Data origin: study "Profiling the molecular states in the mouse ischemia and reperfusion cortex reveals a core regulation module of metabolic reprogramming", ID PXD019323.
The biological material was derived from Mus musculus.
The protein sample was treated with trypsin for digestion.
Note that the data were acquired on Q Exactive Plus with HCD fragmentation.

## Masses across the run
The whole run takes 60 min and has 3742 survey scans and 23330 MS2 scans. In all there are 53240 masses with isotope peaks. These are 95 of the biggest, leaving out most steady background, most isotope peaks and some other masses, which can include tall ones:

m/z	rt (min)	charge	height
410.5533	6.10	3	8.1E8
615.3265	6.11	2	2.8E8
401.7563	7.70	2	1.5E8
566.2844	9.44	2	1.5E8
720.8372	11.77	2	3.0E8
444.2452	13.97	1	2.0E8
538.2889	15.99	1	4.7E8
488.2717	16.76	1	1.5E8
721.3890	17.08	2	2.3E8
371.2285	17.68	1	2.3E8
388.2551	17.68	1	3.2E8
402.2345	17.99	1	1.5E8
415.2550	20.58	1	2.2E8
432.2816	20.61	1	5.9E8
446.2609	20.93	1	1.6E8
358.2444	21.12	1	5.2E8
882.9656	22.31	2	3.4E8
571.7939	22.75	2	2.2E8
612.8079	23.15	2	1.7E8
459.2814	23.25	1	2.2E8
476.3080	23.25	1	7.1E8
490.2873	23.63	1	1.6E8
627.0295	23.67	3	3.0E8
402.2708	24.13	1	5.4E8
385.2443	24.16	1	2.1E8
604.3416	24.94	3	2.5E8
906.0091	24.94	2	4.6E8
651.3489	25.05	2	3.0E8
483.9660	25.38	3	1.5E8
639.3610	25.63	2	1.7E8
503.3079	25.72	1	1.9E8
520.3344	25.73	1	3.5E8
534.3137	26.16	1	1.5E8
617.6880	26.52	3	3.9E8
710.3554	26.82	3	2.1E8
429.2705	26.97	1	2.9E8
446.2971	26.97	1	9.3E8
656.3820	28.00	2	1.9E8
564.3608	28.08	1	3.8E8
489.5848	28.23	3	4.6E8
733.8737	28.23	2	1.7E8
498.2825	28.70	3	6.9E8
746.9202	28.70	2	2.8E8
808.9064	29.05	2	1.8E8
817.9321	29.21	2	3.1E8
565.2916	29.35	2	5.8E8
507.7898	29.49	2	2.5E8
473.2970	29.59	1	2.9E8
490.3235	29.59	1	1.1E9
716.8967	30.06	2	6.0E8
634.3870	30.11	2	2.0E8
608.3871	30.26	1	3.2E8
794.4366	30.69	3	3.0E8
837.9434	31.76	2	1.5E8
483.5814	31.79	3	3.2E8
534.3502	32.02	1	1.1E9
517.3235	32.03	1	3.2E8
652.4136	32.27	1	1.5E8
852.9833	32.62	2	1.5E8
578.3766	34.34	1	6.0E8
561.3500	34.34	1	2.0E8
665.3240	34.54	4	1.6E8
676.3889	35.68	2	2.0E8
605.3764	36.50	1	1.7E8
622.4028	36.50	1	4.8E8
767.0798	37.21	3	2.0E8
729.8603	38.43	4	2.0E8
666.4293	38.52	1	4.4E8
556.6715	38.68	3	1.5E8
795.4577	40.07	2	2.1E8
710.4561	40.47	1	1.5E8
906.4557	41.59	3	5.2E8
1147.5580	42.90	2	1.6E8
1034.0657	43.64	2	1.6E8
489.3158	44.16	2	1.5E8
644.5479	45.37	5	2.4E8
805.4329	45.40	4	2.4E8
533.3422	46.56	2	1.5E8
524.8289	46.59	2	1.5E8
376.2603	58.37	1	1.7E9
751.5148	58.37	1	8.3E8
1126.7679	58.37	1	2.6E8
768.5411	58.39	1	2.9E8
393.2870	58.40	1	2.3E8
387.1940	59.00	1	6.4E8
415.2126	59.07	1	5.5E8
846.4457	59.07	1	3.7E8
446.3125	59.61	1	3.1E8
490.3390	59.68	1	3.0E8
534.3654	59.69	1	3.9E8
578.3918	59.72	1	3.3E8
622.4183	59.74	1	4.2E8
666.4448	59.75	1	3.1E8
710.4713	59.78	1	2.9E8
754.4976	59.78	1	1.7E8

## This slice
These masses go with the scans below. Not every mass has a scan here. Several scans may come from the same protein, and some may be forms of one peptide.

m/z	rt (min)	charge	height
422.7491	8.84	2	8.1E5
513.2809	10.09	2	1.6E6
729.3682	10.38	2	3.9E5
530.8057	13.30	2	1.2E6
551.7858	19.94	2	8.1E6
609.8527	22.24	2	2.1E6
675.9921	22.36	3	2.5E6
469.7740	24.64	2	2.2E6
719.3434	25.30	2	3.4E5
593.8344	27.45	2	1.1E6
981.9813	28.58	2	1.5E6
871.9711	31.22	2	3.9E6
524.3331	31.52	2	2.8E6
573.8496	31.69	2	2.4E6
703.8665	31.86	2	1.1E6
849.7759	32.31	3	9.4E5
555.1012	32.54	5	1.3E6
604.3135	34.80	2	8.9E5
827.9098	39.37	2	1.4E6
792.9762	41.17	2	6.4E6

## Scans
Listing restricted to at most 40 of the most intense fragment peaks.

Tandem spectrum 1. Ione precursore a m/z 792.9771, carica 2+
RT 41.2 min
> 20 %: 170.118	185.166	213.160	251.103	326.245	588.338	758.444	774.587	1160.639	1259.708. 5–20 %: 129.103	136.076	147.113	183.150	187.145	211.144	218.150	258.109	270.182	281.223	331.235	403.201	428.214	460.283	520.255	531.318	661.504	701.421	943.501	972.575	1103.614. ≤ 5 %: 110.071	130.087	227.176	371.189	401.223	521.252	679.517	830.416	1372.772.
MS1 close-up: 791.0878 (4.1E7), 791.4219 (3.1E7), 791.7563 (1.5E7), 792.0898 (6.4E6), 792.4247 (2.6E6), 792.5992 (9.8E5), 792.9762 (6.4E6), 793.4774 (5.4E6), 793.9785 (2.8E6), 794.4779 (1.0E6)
Peak annotations:
147.113 → y1 +K
218.150 → y2 +A
331.235 → y3 +I
460.283 → y4 +E
531.318 → y5 +A
588.338 → y6 +G
701.421 → y7 +L
758.444 → y8 +G
972.575 → y9 +K(hib)
1103.614 → y10 +M
1160.639 → y11 +G
1259.708 → y12 +V
213.160 → b2 +VL
326.245 → b3 +I
129.103 → y1-18
130.087 → y1-17
185.166 → a2
227.176 → internal-LI
258.109 → internal-GAE
270.182 → internal-IVG
401.223 → internal-IVGM
403.201 → internal-GMK(hib)
Best match: VLIVGMK(hib)GLGAEIAK
Probability correct: 0.90
From: SUMO-activating enzyme subunit 1 (Sae1, Q9R1T2)

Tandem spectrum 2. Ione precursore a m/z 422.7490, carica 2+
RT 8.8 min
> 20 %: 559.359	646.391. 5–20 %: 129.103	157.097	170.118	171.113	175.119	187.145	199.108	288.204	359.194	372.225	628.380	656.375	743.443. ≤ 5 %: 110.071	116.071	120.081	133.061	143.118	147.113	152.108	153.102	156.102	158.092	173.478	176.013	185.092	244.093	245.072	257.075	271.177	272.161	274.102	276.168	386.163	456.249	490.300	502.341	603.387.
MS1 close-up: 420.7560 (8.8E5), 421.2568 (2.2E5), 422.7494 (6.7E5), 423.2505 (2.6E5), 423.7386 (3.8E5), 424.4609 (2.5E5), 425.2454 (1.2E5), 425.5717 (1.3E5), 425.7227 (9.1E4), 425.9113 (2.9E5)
Peak annotations:
175.119 → y1 +R
288.204 → y2 +L
502.341 → y3 +K(hib)
559.359 → y4 +G
646.391 → y5 +S
743.443 → y6 +P
372.225 → y6^2+
199.108 → b2 +TP
158.092 → y1-17
271.177 → y2-17
628.380 → y5-18
171.113 → a2
157.097 → internal-PS-28
185.092 → internal-PS
272.161 → internal-GK(hib)
359.194 → internal-SGK(hib)
456.249 → internal-PSGK(hib)
Best match: TPSGK(hib)LR
Probability correct: 0.90
From: Phospholipid-transporting ATPase IA (Atp8a1, P70704)

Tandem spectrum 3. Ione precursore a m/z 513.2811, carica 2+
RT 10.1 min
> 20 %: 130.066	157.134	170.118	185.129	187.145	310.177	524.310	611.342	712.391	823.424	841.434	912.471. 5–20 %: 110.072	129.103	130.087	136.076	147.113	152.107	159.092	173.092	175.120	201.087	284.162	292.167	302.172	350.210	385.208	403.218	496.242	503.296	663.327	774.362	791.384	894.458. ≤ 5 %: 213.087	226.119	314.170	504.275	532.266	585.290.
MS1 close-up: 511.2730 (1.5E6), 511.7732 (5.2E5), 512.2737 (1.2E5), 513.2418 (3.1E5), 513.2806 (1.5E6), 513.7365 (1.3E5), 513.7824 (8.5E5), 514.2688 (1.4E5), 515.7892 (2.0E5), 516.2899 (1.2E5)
Peak annotations:
147.113 → y1 +K
310.177 → y2 +Y
524.310 → y3 +K(hib)
611.342 → y4 +S
712.391 → y5 +T
841.434 → y6 +E
912.471 → y7 +A
185.129 → b2 +LA
314.170 → b3 +E
129.103 → y1-18
130.087 → y1-17
292.167 → y2-18
823.424 → y6-18
894.458 → y7-18
157.134 → a2
504.275 → precursor-18^2+
173.092 → internal-AE-28
201.087 → internal-AE
284.162 → internal-SK(hib)-18
302.172 → internal-SK(hib)
385.208 → internal-TSK(hib)-18
403.218 → internal-TSK(hib)
532.266 → internal-ETSK(hib)
136.076 → Y immonium
Best match: LAETSK(hib)YK
Probability correct: 0.90
From: Phospholipid-transporting ATPase IA (Atp8a1, P70704)

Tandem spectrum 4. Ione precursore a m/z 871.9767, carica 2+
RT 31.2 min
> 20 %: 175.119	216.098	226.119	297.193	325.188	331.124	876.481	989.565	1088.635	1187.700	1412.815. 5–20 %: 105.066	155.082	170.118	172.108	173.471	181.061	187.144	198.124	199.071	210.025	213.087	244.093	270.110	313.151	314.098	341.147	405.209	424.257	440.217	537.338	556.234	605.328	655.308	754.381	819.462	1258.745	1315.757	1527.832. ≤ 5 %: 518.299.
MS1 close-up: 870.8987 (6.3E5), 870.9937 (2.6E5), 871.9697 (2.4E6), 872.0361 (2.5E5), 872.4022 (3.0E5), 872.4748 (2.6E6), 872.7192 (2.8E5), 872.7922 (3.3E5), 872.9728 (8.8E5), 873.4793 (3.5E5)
Peak annotations:
175.119 → y1 +R
405.209 → y3 +TE
518.299 → y4 +L
605.328 → y5 +S
819.462 → y6 +K(hib)
876.481 → y7 +G
989.565 → y8 +L
1088.635 → y9 +V
1187.700 → y10 +V
1258.745 → y11 +A
1315.757 → y12 +G
1412.815 → y13 +P
1527.832 → y14 +D
216.098 → b2 +SQ
331.124 → b3 +D
556.234 → b6 +PGA
655.308 → b7 +V
754.381 → b8 +V
199.071 → b2-17
314.098 → b3-17
155.082 → internal-PG
213.087 → internal-DP
226.119 → internal-PGA
244.093 → internal-QD
270.110 → internal-DPG
325.188 → internal-PGAV
341.147 → internal-QDP
424.257 → internal-PGAVV
537.338 → internal-PGAVVL
Best match: SQDPGAVVLGK(hib)SLTER
Probability correct: 0.90
From: Phospholipid-transporting ATPase IA (Atp8a1, P70704)

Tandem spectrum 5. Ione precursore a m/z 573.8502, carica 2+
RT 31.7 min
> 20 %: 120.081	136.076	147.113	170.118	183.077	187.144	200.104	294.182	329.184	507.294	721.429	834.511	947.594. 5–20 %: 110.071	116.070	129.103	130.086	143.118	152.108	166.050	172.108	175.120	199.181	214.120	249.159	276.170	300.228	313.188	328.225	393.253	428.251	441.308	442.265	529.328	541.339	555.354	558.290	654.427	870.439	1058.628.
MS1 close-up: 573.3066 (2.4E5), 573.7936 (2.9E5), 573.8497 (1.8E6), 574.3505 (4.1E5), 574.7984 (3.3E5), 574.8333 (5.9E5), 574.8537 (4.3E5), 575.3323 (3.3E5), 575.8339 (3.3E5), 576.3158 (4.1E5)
Peak annotations:
147.113 → y1 +K
294.182 → y2 +F
393.253 → y3 +V
507.294 → y4 +N
721.429 → y5 +K(hib)
834.511 → y6 +L
947.594 → y7 +L
200.104 → b2 +AQ
313.188 → b3 +L
129.103 → y1-18
130.086 → y1-17
276.170 → y2-18
1058.628 → y8-17
183.077 → b2-17
172.108 → a2
214.120 → internal-NV
300.228 → internal-LK(hib)-28
328.225 → internal-LK(hib)
329.184 → internal-K(hib)N
428.251 → internal-K(hib)NV
441.308 → internal-LLK(hib)
442.265 → internal-LK(hib)N
541.339 → internal-LK(hib)NV
555.354 → internal-LLK(hib)N
120.081 → F immonium
Best match: AQLLK(hib)NVFK
Probability correct: 0.90
From: Phospholipid-transporting ATPase IA (Atp8a1, P70704)

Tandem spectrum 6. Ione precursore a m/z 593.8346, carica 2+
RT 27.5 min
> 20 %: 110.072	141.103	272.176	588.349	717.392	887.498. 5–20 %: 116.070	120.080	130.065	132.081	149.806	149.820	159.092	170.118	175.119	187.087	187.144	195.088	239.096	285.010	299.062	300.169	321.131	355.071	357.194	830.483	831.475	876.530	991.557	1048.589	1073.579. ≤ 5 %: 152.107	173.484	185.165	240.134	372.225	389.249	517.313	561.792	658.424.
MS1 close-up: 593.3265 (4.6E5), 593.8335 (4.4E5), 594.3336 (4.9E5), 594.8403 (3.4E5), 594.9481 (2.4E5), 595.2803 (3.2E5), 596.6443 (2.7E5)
Peak annotations:
175.119 → y1 +R
389.249 → y2 +K(hib)
517.313 → y3 +Q
588.349 → y4 +A
717.392 → y5 +E
830.483 → y6 +L
887.498 → y7 +G
1073.579 → y8 +W
300.169 → b2 +LW
357.194 → b3 +G
372.225 → y2-17
272.176 → a2
159.092 → W immonium
Best match: LWGLEAQK(hib)R
Probability correct: 0.90
From: SUMO-activating enzyme subunit 1 (Sae1, Q9R1T2)

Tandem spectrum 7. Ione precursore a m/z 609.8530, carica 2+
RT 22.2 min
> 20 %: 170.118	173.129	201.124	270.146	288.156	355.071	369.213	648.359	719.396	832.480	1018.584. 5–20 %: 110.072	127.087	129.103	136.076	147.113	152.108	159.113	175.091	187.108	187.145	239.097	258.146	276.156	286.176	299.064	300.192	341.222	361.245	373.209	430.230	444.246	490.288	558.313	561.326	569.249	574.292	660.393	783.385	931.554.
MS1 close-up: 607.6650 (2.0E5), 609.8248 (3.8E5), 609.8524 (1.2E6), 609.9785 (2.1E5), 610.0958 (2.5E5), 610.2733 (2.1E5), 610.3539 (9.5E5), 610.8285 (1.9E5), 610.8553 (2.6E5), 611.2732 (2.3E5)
Peak annotations:
147.113 → y1 +K
276.156 → y2 +E
490.288 → y3 +K(hib)
561.326 → y4 +A
648.359 → y5 +S
719.396 → y6 +A
832.480 → y7 +I
931.554 → y8 +V
1018.584 → y9 +S
201.124 → b2 +SL
288.156 → b3 +S
129.103 → y1-18
258.146 → y2-18
270.146 → b3-18
369.213 → b4-18
173.129 → a2
159.113 → internal-SV-28
187.108 → internal-SV
286.176 → internal-AK(hib)
300.192 → internal-LSV
373.209 → internal-SAK(hib)
444.246 → internal-ASAK(hib)
Best match: SLSVIASAK(hib)EK
Probability correct: 0.90
From: Metabotropic glycine receptor (Gpr158, Q8C419)

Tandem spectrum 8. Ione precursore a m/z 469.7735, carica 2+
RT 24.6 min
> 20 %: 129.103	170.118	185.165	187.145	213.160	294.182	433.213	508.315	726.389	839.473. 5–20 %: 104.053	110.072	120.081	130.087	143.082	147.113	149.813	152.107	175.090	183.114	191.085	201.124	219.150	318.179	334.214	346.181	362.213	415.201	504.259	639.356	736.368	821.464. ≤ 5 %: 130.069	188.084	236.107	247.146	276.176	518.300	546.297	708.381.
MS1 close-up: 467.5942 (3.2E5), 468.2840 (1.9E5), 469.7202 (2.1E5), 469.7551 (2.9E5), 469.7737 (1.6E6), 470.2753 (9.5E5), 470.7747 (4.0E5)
Peak annotations:
147.113 → y1 +K
294.182 → y2 +F
508.315 → y3 +K(hib)
639.356 → y4 +M
726.389 → y5 +S
839.473 → y6 +L
213.160 → b2 +VL
129.103 → y1-18
130.087 → y1-17
708.381 → y5-18
821.464 → y6-18
185.165 → a2
183.114 → internal-LS-18
201.124 → internal-LS
346.181 → internal-MK(hib)
415.201 → internal-SMK(hib)-18
433.213 → internal-SMK(hib)
546.297 → internal-LSMK(hib)
104.053 → M immonium
120.081 → F immonium
Best match: VLSMK(hib)FK
Probability correct: 0.90
From: Bifunctional purine biosynthesis protein ATIC (Atic, Q9CWJ9)

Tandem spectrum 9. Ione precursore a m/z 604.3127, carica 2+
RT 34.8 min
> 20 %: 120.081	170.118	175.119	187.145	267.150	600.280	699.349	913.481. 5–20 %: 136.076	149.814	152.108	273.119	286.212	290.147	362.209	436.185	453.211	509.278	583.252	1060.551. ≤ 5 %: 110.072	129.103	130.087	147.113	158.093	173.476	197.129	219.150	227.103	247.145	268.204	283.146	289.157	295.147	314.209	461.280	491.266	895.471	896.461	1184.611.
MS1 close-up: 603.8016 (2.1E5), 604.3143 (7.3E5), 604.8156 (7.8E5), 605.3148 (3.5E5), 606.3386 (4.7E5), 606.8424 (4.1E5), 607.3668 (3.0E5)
Peak annotations:
175.119 → y1 +R
290.147 → y2 +D
453.211 → y3 +Y
600.280 → y4 +F
699.349 → y5 +V
913.481 → y6 +K(hib)
1060.551 → y7 +F
295.147 → b2 +FF
509.278 → b3 +K(hib)
158.093 → y1-17
273.119 → y2-17
436.185 → y3-17
583.252 → y4-17
895.471 → y6-18
896.461 → y6-17
491.266 → b3-18
267.150 → a2
219.150 → internal-VF-28
247.145 → internal-VF
286.212 → internal-K(hib)V-28
314.209 → internal-K(hib)V
362.209 → internal-FK(hib)
461.280 → internal-FK(hib)V
120.081 → F immonium
136.076 → Y immonium
Best match: FFK(hib)VFYDR
Probability correct: 0.90
From: Inositol 1,4,5-trisphosphate-gated calcium channel ITPR1 (Itpr1, P11881)

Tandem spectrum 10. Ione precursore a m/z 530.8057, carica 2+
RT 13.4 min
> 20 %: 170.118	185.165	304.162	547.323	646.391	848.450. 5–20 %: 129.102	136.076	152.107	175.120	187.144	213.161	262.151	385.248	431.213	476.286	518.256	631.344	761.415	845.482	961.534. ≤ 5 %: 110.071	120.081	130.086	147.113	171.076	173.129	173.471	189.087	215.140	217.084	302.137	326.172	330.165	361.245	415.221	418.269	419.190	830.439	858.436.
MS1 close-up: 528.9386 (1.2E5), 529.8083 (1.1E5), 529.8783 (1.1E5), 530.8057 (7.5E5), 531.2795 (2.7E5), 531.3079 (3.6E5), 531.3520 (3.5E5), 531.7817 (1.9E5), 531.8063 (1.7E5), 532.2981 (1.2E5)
Peak annotations:
175.120 → y1 +R
262.151 → y2 +S
476.286 → y3 +K(hib)
547.323 → y4 +A
646.391 → y5 +V
761.415 → y6 +D
848.450 → y7 +S
961.534 → y8 +L
213.161 → b2 +VL
415.221 → b4 +SD
830.439 → y7-18
185.165 → a2
302.137 → internal-SDV
385.248 → internal-VAK(hib)
Best match: VLSDVAK(hib)SR
Probability correct: 0.90
From: Inositol 1,4,5-trisphosphate-gated calcium channel ITPR1 (Itpr1, P11881)

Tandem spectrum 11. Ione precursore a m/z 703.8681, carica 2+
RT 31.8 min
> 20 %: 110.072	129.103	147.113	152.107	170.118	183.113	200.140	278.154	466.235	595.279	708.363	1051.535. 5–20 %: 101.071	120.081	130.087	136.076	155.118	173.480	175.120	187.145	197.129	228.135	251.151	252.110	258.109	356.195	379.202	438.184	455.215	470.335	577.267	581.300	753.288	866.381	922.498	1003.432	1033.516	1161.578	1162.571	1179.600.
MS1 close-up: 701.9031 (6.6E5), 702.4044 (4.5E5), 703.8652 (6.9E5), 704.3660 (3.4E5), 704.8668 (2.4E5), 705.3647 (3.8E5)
Peak annotations:
147.113 → y1 +K
278.154 → y2 +M
379.202 → y3 +T
466.235 → y4 +S
595.279 → y5 +E
708.363 → y6 +L
922.498 → y7 +K(hib)
1051.535 → y8 +E
1179.600 → y9 +Q
228.135 → b2 +NL
356.195 → b3 +Q
129.103 → y1-18
130.087 → y1-17
577.267 → y5-18
1033.516 → y8-18
1161.578 → y9-18
1162.571 → y9-17
581.300 → y9-18^2+
200.140 → a2
258.109 → internal-QE
101.071 → Q immonium
Best match: NLQEK(hib)LESTMK
Probability correct: 0.90
From: Inositol 1,4,5-trisphosphate-gated calcium channel ITPR1 (Itpr1, P11881)

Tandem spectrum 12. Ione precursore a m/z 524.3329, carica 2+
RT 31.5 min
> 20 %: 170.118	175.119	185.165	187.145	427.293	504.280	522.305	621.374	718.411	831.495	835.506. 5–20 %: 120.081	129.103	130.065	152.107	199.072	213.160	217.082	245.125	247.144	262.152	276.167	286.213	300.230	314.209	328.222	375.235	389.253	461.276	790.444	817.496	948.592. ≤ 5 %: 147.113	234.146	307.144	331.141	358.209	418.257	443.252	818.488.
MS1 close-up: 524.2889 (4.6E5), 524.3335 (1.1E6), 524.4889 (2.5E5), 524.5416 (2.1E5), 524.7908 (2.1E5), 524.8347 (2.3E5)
Peak annotations:
175.119 → y1 +R
262.152 → y2 +S
375.235 → y3 +L
522.305 → y4 +F
621.374 → y5 +V
835.506 → y6 +K(hib)
418.257 → y6^2+
948.592 → y7 +L
213.160 → b2 +VL
427.293 → b3 +K(hib)
245.125 → y2-17
358.209 → y3-17
817.496 → y6-18
185.165 → a2
247.144 → internal-VF
286.213 → internal-K(hib)V-28
300.230 → internal-LK(hib)-28
314.209 → internal-K(hib)V
328.222 → internal-LK(hib)
461.276 → internal-K(hib)VF
120.081 → F immonium
Best match: VLK(hib)VFLSR
Probability correct: 0.90
From: Metabotropic glycine receptor (Gpr158, Q8C419)

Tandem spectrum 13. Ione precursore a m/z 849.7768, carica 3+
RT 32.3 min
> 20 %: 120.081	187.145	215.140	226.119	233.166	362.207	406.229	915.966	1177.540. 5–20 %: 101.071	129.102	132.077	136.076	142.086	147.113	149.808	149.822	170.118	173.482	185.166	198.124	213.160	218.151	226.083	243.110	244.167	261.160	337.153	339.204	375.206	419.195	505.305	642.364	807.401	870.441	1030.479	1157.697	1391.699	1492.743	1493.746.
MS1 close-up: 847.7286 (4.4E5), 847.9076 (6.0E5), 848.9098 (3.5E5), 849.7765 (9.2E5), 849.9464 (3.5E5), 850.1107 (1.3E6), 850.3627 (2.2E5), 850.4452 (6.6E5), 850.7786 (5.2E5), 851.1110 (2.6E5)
Peak annotations:
147.113 → y1 +K
218.151 → y2 +A
406.229 → y4 +ST
505.305 → y5 +V
642.364 → y6 +H
870.441 → y8 +NN
1030.479 → y9 +C(cam)
1177.540 → y10 +F
1391.699 → y11 +K(hib)
1492.743 → y12 +T
915.966 → y15^2+ +PQL
215.140 → b2 +TI
362.207 → b3 +F
129.102 → y1-18
187.145 → a2
198.124 → internal-QP-28
226.119 → internal-QP
233.166 → internal-IF-28
243.110 → internal-NQ
261.160 → internal-IF
339.204 → internal-PQL
375.206 → internal-FIN
101.071 → Q immonium
120.081 → F immonium
1493.746 → y12 isotope
Best match: TIFINQPQLTK(hib)FC(cam)NNHVSTAK
Probability correct: 0.90
From: Phospholipid-transporting ATPase IA (Atp8a1, P70704)

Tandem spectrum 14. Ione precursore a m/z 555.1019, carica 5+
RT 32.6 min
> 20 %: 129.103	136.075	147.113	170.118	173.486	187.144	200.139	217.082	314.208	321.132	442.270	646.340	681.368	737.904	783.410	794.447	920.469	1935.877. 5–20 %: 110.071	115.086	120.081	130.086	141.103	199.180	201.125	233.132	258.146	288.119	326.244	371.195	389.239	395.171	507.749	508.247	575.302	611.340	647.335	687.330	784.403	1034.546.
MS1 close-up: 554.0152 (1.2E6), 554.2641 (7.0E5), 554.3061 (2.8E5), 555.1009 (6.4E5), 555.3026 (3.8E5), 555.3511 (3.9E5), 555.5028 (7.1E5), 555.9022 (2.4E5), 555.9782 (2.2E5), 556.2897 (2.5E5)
Peak annotations:
147.113 → y1 +K
389.239 → y3 +LE
575.302 → y5 +AD
646.340 → y6 +A
783.410 → y7 +H
920.469 → y8 +H
681.368 → y11^2+ +NK(hib)L
737.904 → y12^2+ +L
794.447 → y13^2+ +L
507.749 → b11^2+
129.103 → y1-18
130.086 → y1-17
258.146 → y2-18
115.086 → a2
288.119 → internal-TDA
326.244 → internal-VLL
371.195 → internal-AADL
395.171 → internal-HAAD
110.071 → H immonium
508.247 → b11^2+ isotope
Best match: AAKPGANSTTDAVLLNK(hib)LHHAADLEK
Probability correct: 0.35
From: Inositol 1,4,5-trisphosphate-gated calcium channel ITPR1 (Itpr1, P11881), if the peptide is right

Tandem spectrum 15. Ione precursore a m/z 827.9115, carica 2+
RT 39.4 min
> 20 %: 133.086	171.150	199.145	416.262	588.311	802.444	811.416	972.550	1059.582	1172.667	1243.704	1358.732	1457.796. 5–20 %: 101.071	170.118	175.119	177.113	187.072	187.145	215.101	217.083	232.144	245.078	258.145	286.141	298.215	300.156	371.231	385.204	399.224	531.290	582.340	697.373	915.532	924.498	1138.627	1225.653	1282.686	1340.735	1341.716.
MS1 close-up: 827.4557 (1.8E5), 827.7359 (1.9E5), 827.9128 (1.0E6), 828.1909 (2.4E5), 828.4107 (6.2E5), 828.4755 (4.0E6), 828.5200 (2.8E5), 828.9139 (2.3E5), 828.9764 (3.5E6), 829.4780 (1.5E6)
Peak annotations:
175.119 → y1 +R
582.340 → y4 +FFL
697.373 → y5 +D
811.416 → y6 +N
924.498 → y7 +I
1138.627 → y8 +K(hib)
1225.653 → y9 +S
1282.686 → y10 +G
245.078 → b2 +DE
217.083 → a2
101.071 → Q immonium
Best match: DEQGSK(hib)INDFFLR
Probability correct: 0.40
From: Inositol 1,4,5-trisphosphate-gated calcium channel ITPR1 (Itpr1, P11881), if the peptide is right

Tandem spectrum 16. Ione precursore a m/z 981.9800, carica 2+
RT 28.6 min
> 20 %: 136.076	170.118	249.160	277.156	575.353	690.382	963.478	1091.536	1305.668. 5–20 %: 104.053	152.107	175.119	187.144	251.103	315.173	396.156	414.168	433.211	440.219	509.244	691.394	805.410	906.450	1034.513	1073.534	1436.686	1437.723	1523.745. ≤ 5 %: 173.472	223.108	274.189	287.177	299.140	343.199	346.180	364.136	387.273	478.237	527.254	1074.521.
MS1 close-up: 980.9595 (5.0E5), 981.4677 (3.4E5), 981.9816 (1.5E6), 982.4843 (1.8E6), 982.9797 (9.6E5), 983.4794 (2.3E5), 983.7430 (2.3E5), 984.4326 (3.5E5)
Peak annotations:
175.119 → y1 +R
274.189 → y2 +V
387.273 → y3 +L
575.353 → y5 +ST
690.382 → y6 +D
805.410 → y7 +D
906.450 → y8 +T
963.478 → y9 +G
1034.513 → y10 +A
1091.536 → y11 +G
1305.668 → y12 +K(hib)
1523.745 → y14 +SM
277.156 → b2 +LY
440.219 → b3 +Y
527.254 → b4 +S
1073.534 → y11-18
509.244 → b4-18
249.160 → a2
223.108 → internal-YS-28
251.103 → internal-YS
343.199 → internal-K(hib)GA
346.180 → internal-MK(hib)
396.156 → internal-YYS-18
414.168 → internal-YYS
433.211 → internal-SMK(hib)
104.053 → M immonium
136.076 → Y immonium
Best match: LYYSMK(hib)GAGTDDSTLVR
Probability correct: 0.90
From: Annexin A7 (Anxa7, Q07076)

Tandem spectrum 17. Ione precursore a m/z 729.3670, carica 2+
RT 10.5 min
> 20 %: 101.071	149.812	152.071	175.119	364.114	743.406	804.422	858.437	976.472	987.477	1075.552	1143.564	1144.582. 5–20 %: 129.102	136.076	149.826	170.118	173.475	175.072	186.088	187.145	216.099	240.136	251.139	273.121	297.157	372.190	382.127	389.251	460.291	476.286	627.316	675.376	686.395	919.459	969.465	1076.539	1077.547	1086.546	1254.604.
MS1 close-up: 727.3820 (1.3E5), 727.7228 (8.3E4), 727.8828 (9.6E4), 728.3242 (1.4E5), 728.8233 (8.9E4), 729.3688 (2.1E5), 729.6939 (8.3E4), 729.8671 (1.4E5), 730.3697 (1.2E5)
Peak annotations:
175.119 → y1 +R
389.251 → y2 +K(hib)
460.291 → y3 +A
686.395 → y5 +PE
743.406 → y6 +G
858.437 → y7 +D
987.477 → y8 +E
1086.546 → y9 +V
1143.564 → y10 +G
372.190 → b4
969.465 → y8-18
1254.604 → y11-17
627.316 → y11-18^2+
297.157 → b3-18
186.088 → internal-QG
216.099 → internal-SQ
273.121 → internal-SQG
101.071 → Q immonium
Best match: VSQGVEDGPEAK(hib)R
Probability correct: 0.90
From: SUMO-activating enzyme subunit 1 (Sae1, Q9R1T2)

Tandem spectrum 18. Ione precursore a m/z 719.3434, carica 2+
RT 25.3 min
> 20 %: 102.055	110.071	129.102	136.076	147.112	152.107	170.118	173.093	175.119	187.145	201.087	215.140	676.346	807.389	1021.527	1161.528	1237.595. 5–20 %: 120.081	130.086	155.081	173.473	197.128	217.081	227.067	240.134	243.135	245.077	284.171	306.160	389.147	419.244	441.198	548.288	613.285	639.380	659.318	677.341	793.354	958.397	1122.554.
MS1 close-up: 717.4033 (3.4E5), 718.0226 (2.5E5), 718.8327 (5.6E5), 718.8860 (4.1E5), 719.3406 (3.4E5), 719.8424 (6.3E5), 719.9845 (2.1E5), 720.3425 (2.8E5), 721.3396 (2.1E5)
Peak annotations:
175.119 → y1 +R
306.160 → y2 +M
419.244 → y3 +I
548.288 → y4 +E
676.346 → y5 +Q
807.389 → y6 +M
1021.527 → y7 +K(hib)
1237.595 → y9 +DT
201.087 → b2 +AE
659.318 → y5-17
613.285 → b5-18
173.093 → a2
215.140 → internal-EI-28
217.081 → internal-DT
227.067 → internal-ED-18
243.135 → internal-EI
245.077 → internal-ED
389.147 → internal-MQE
102.055 → E immonium
Best match: AEDTK(hib)MQEIMR
Probability correct: 0.90
From: Inositol 1,4,5-trisphosphate-gated calcium channel ITPR1 (Itpr1, P11881)

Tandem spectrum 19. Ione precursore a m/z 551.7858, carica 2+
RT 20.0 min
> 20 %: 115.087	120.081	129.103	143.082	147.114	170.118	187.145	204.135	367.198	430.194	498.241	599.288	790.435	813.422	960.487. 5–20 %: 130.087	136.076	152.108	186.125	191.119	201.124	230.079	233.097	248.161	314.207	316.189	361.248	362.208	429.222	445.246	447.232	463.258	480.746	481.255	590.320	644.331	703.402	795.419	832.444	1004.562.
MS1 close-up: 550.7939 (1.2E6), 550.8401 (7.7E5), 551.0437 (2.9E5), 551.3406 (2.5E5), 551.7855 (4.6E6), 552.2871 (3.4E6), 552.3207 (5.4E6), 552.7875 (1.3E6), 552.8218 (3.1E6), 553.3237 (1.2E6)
Peak annotations:
147.114 → y1 +K
204.135 → y2 +G
367.198 → y3 +Y
498.241 → y4 +M
599.288 → y5 +T
813.422 → y6 +K(hib)
960.487 → y7 +F
480.746 → y7^2+
143.082 → b2 +AA
129.103 → y1-18
130.087 → y1-17
186.125 → y2-18
115.087 → a2
233.097 → internal-TM
316.189 → internal-K(hib)T
362.208 → internal-FK(hib)
445.246 → internal-FK(hib)T-18
447.232 → internal-K(hib)TM
463.258 → internal-FK(hib)T
120.081 → F immonium
136.076 → Y immonium
Best match: AAFK(hib)TMYGK
Probability correct: 0.90
From: Annexin A7 (Anxa7, Q07076)

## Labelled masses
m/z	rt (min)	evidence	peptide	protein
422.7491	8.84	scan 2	TPSGK(hib)LR	Atp8a1
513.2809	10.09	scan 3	LAETSK(hib)YK	Atp8a1
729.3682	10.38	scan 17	VSQGVEDGPEAK(hib)R	Sae1
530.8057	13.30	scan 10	VLSDVAK(hib)SR	Itpr1
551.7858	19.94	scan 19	AAFK(hib)TMYGK	Anxa7
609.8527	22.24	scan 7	SLSVIASAK(hib)EK	Gpr158
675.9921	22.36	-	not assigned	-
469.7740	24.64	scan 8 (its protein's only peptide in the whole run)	VLSMK(hib)FK	Atic (rests on one peptide)
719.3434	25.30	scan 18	AEDTK(hib)MQEIMR	Itpr1
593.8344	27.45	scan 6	LWGLEAQK(hib)R	Sae1
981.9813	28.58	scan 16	LYYSMK(hib)GAGTDDSTLVR	Anxa7
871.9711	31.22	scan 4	SQDPGAVVLGK(hib)SLTER	Atp8a1
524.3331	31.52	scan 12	VLK(hib)VFLSR	Gpr158
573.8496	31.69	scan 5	AQLLK(hib)NVFK	Atp8a1
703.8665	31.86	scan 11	NLQEK(hib)LESTMK	Itpr1
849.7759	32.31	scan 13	TIFINQPQLTK(hib)FC(cam)NNHVSTAK	Atp8a1
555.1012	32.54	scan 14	AAKPGANSTTDAVLLNK(hib)LHHAADLEK (only a guess)	Itpr1, if the peptide is right
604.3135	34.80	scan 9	FFK(hib)VFYDR	Itpr1
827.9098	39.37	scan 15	DEQGSK(hib)INDFFLR (only a guess)	Itpr1, if the peptide is right
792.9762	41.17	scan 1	VLIVGMK(hib)GLGAEIAK	Sae1

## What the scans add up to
- Scans 1, 6 and 17: 3 peptides of SUMO-activating enzyme subunit 1 (Sae1, Q9R1T2). These scans cover residues 29-37, 43-57 and 188-200 of its 350 residues.
- Scans 2, 3, 4, 5 and 13: 5 peptides of Phospholipid-transporting ATPase IA (Atp8a1, P70704). These scans cover residues 38-58, 562-568, 582-589 and 1091-1115 of its 1164 residues.
- Scans 7 and 12: 2 peptides of Metabotropic glycine receptor (Gpr158, Q8C419). These scans cover residues 506-513 and 902-912 of its 1200 residues.
- Scans 9, 10, 11 and 18: 4 peptides of Inositol 1,4,5-trisphosphate-gated calcium channel ITPR1 (Itpr1, P11881). These scans cover residues 1225-1235, 1538-1546, 1855-1862 and 2696-2706 of its 2749 residues. Scans 14 and 15 may belong here too.
- Scans 16 and 19: 2 peptides of Annexin A7 (Anxa7, Q07076). These scans cover residues 200-208 and 400-416 of its 463 residues.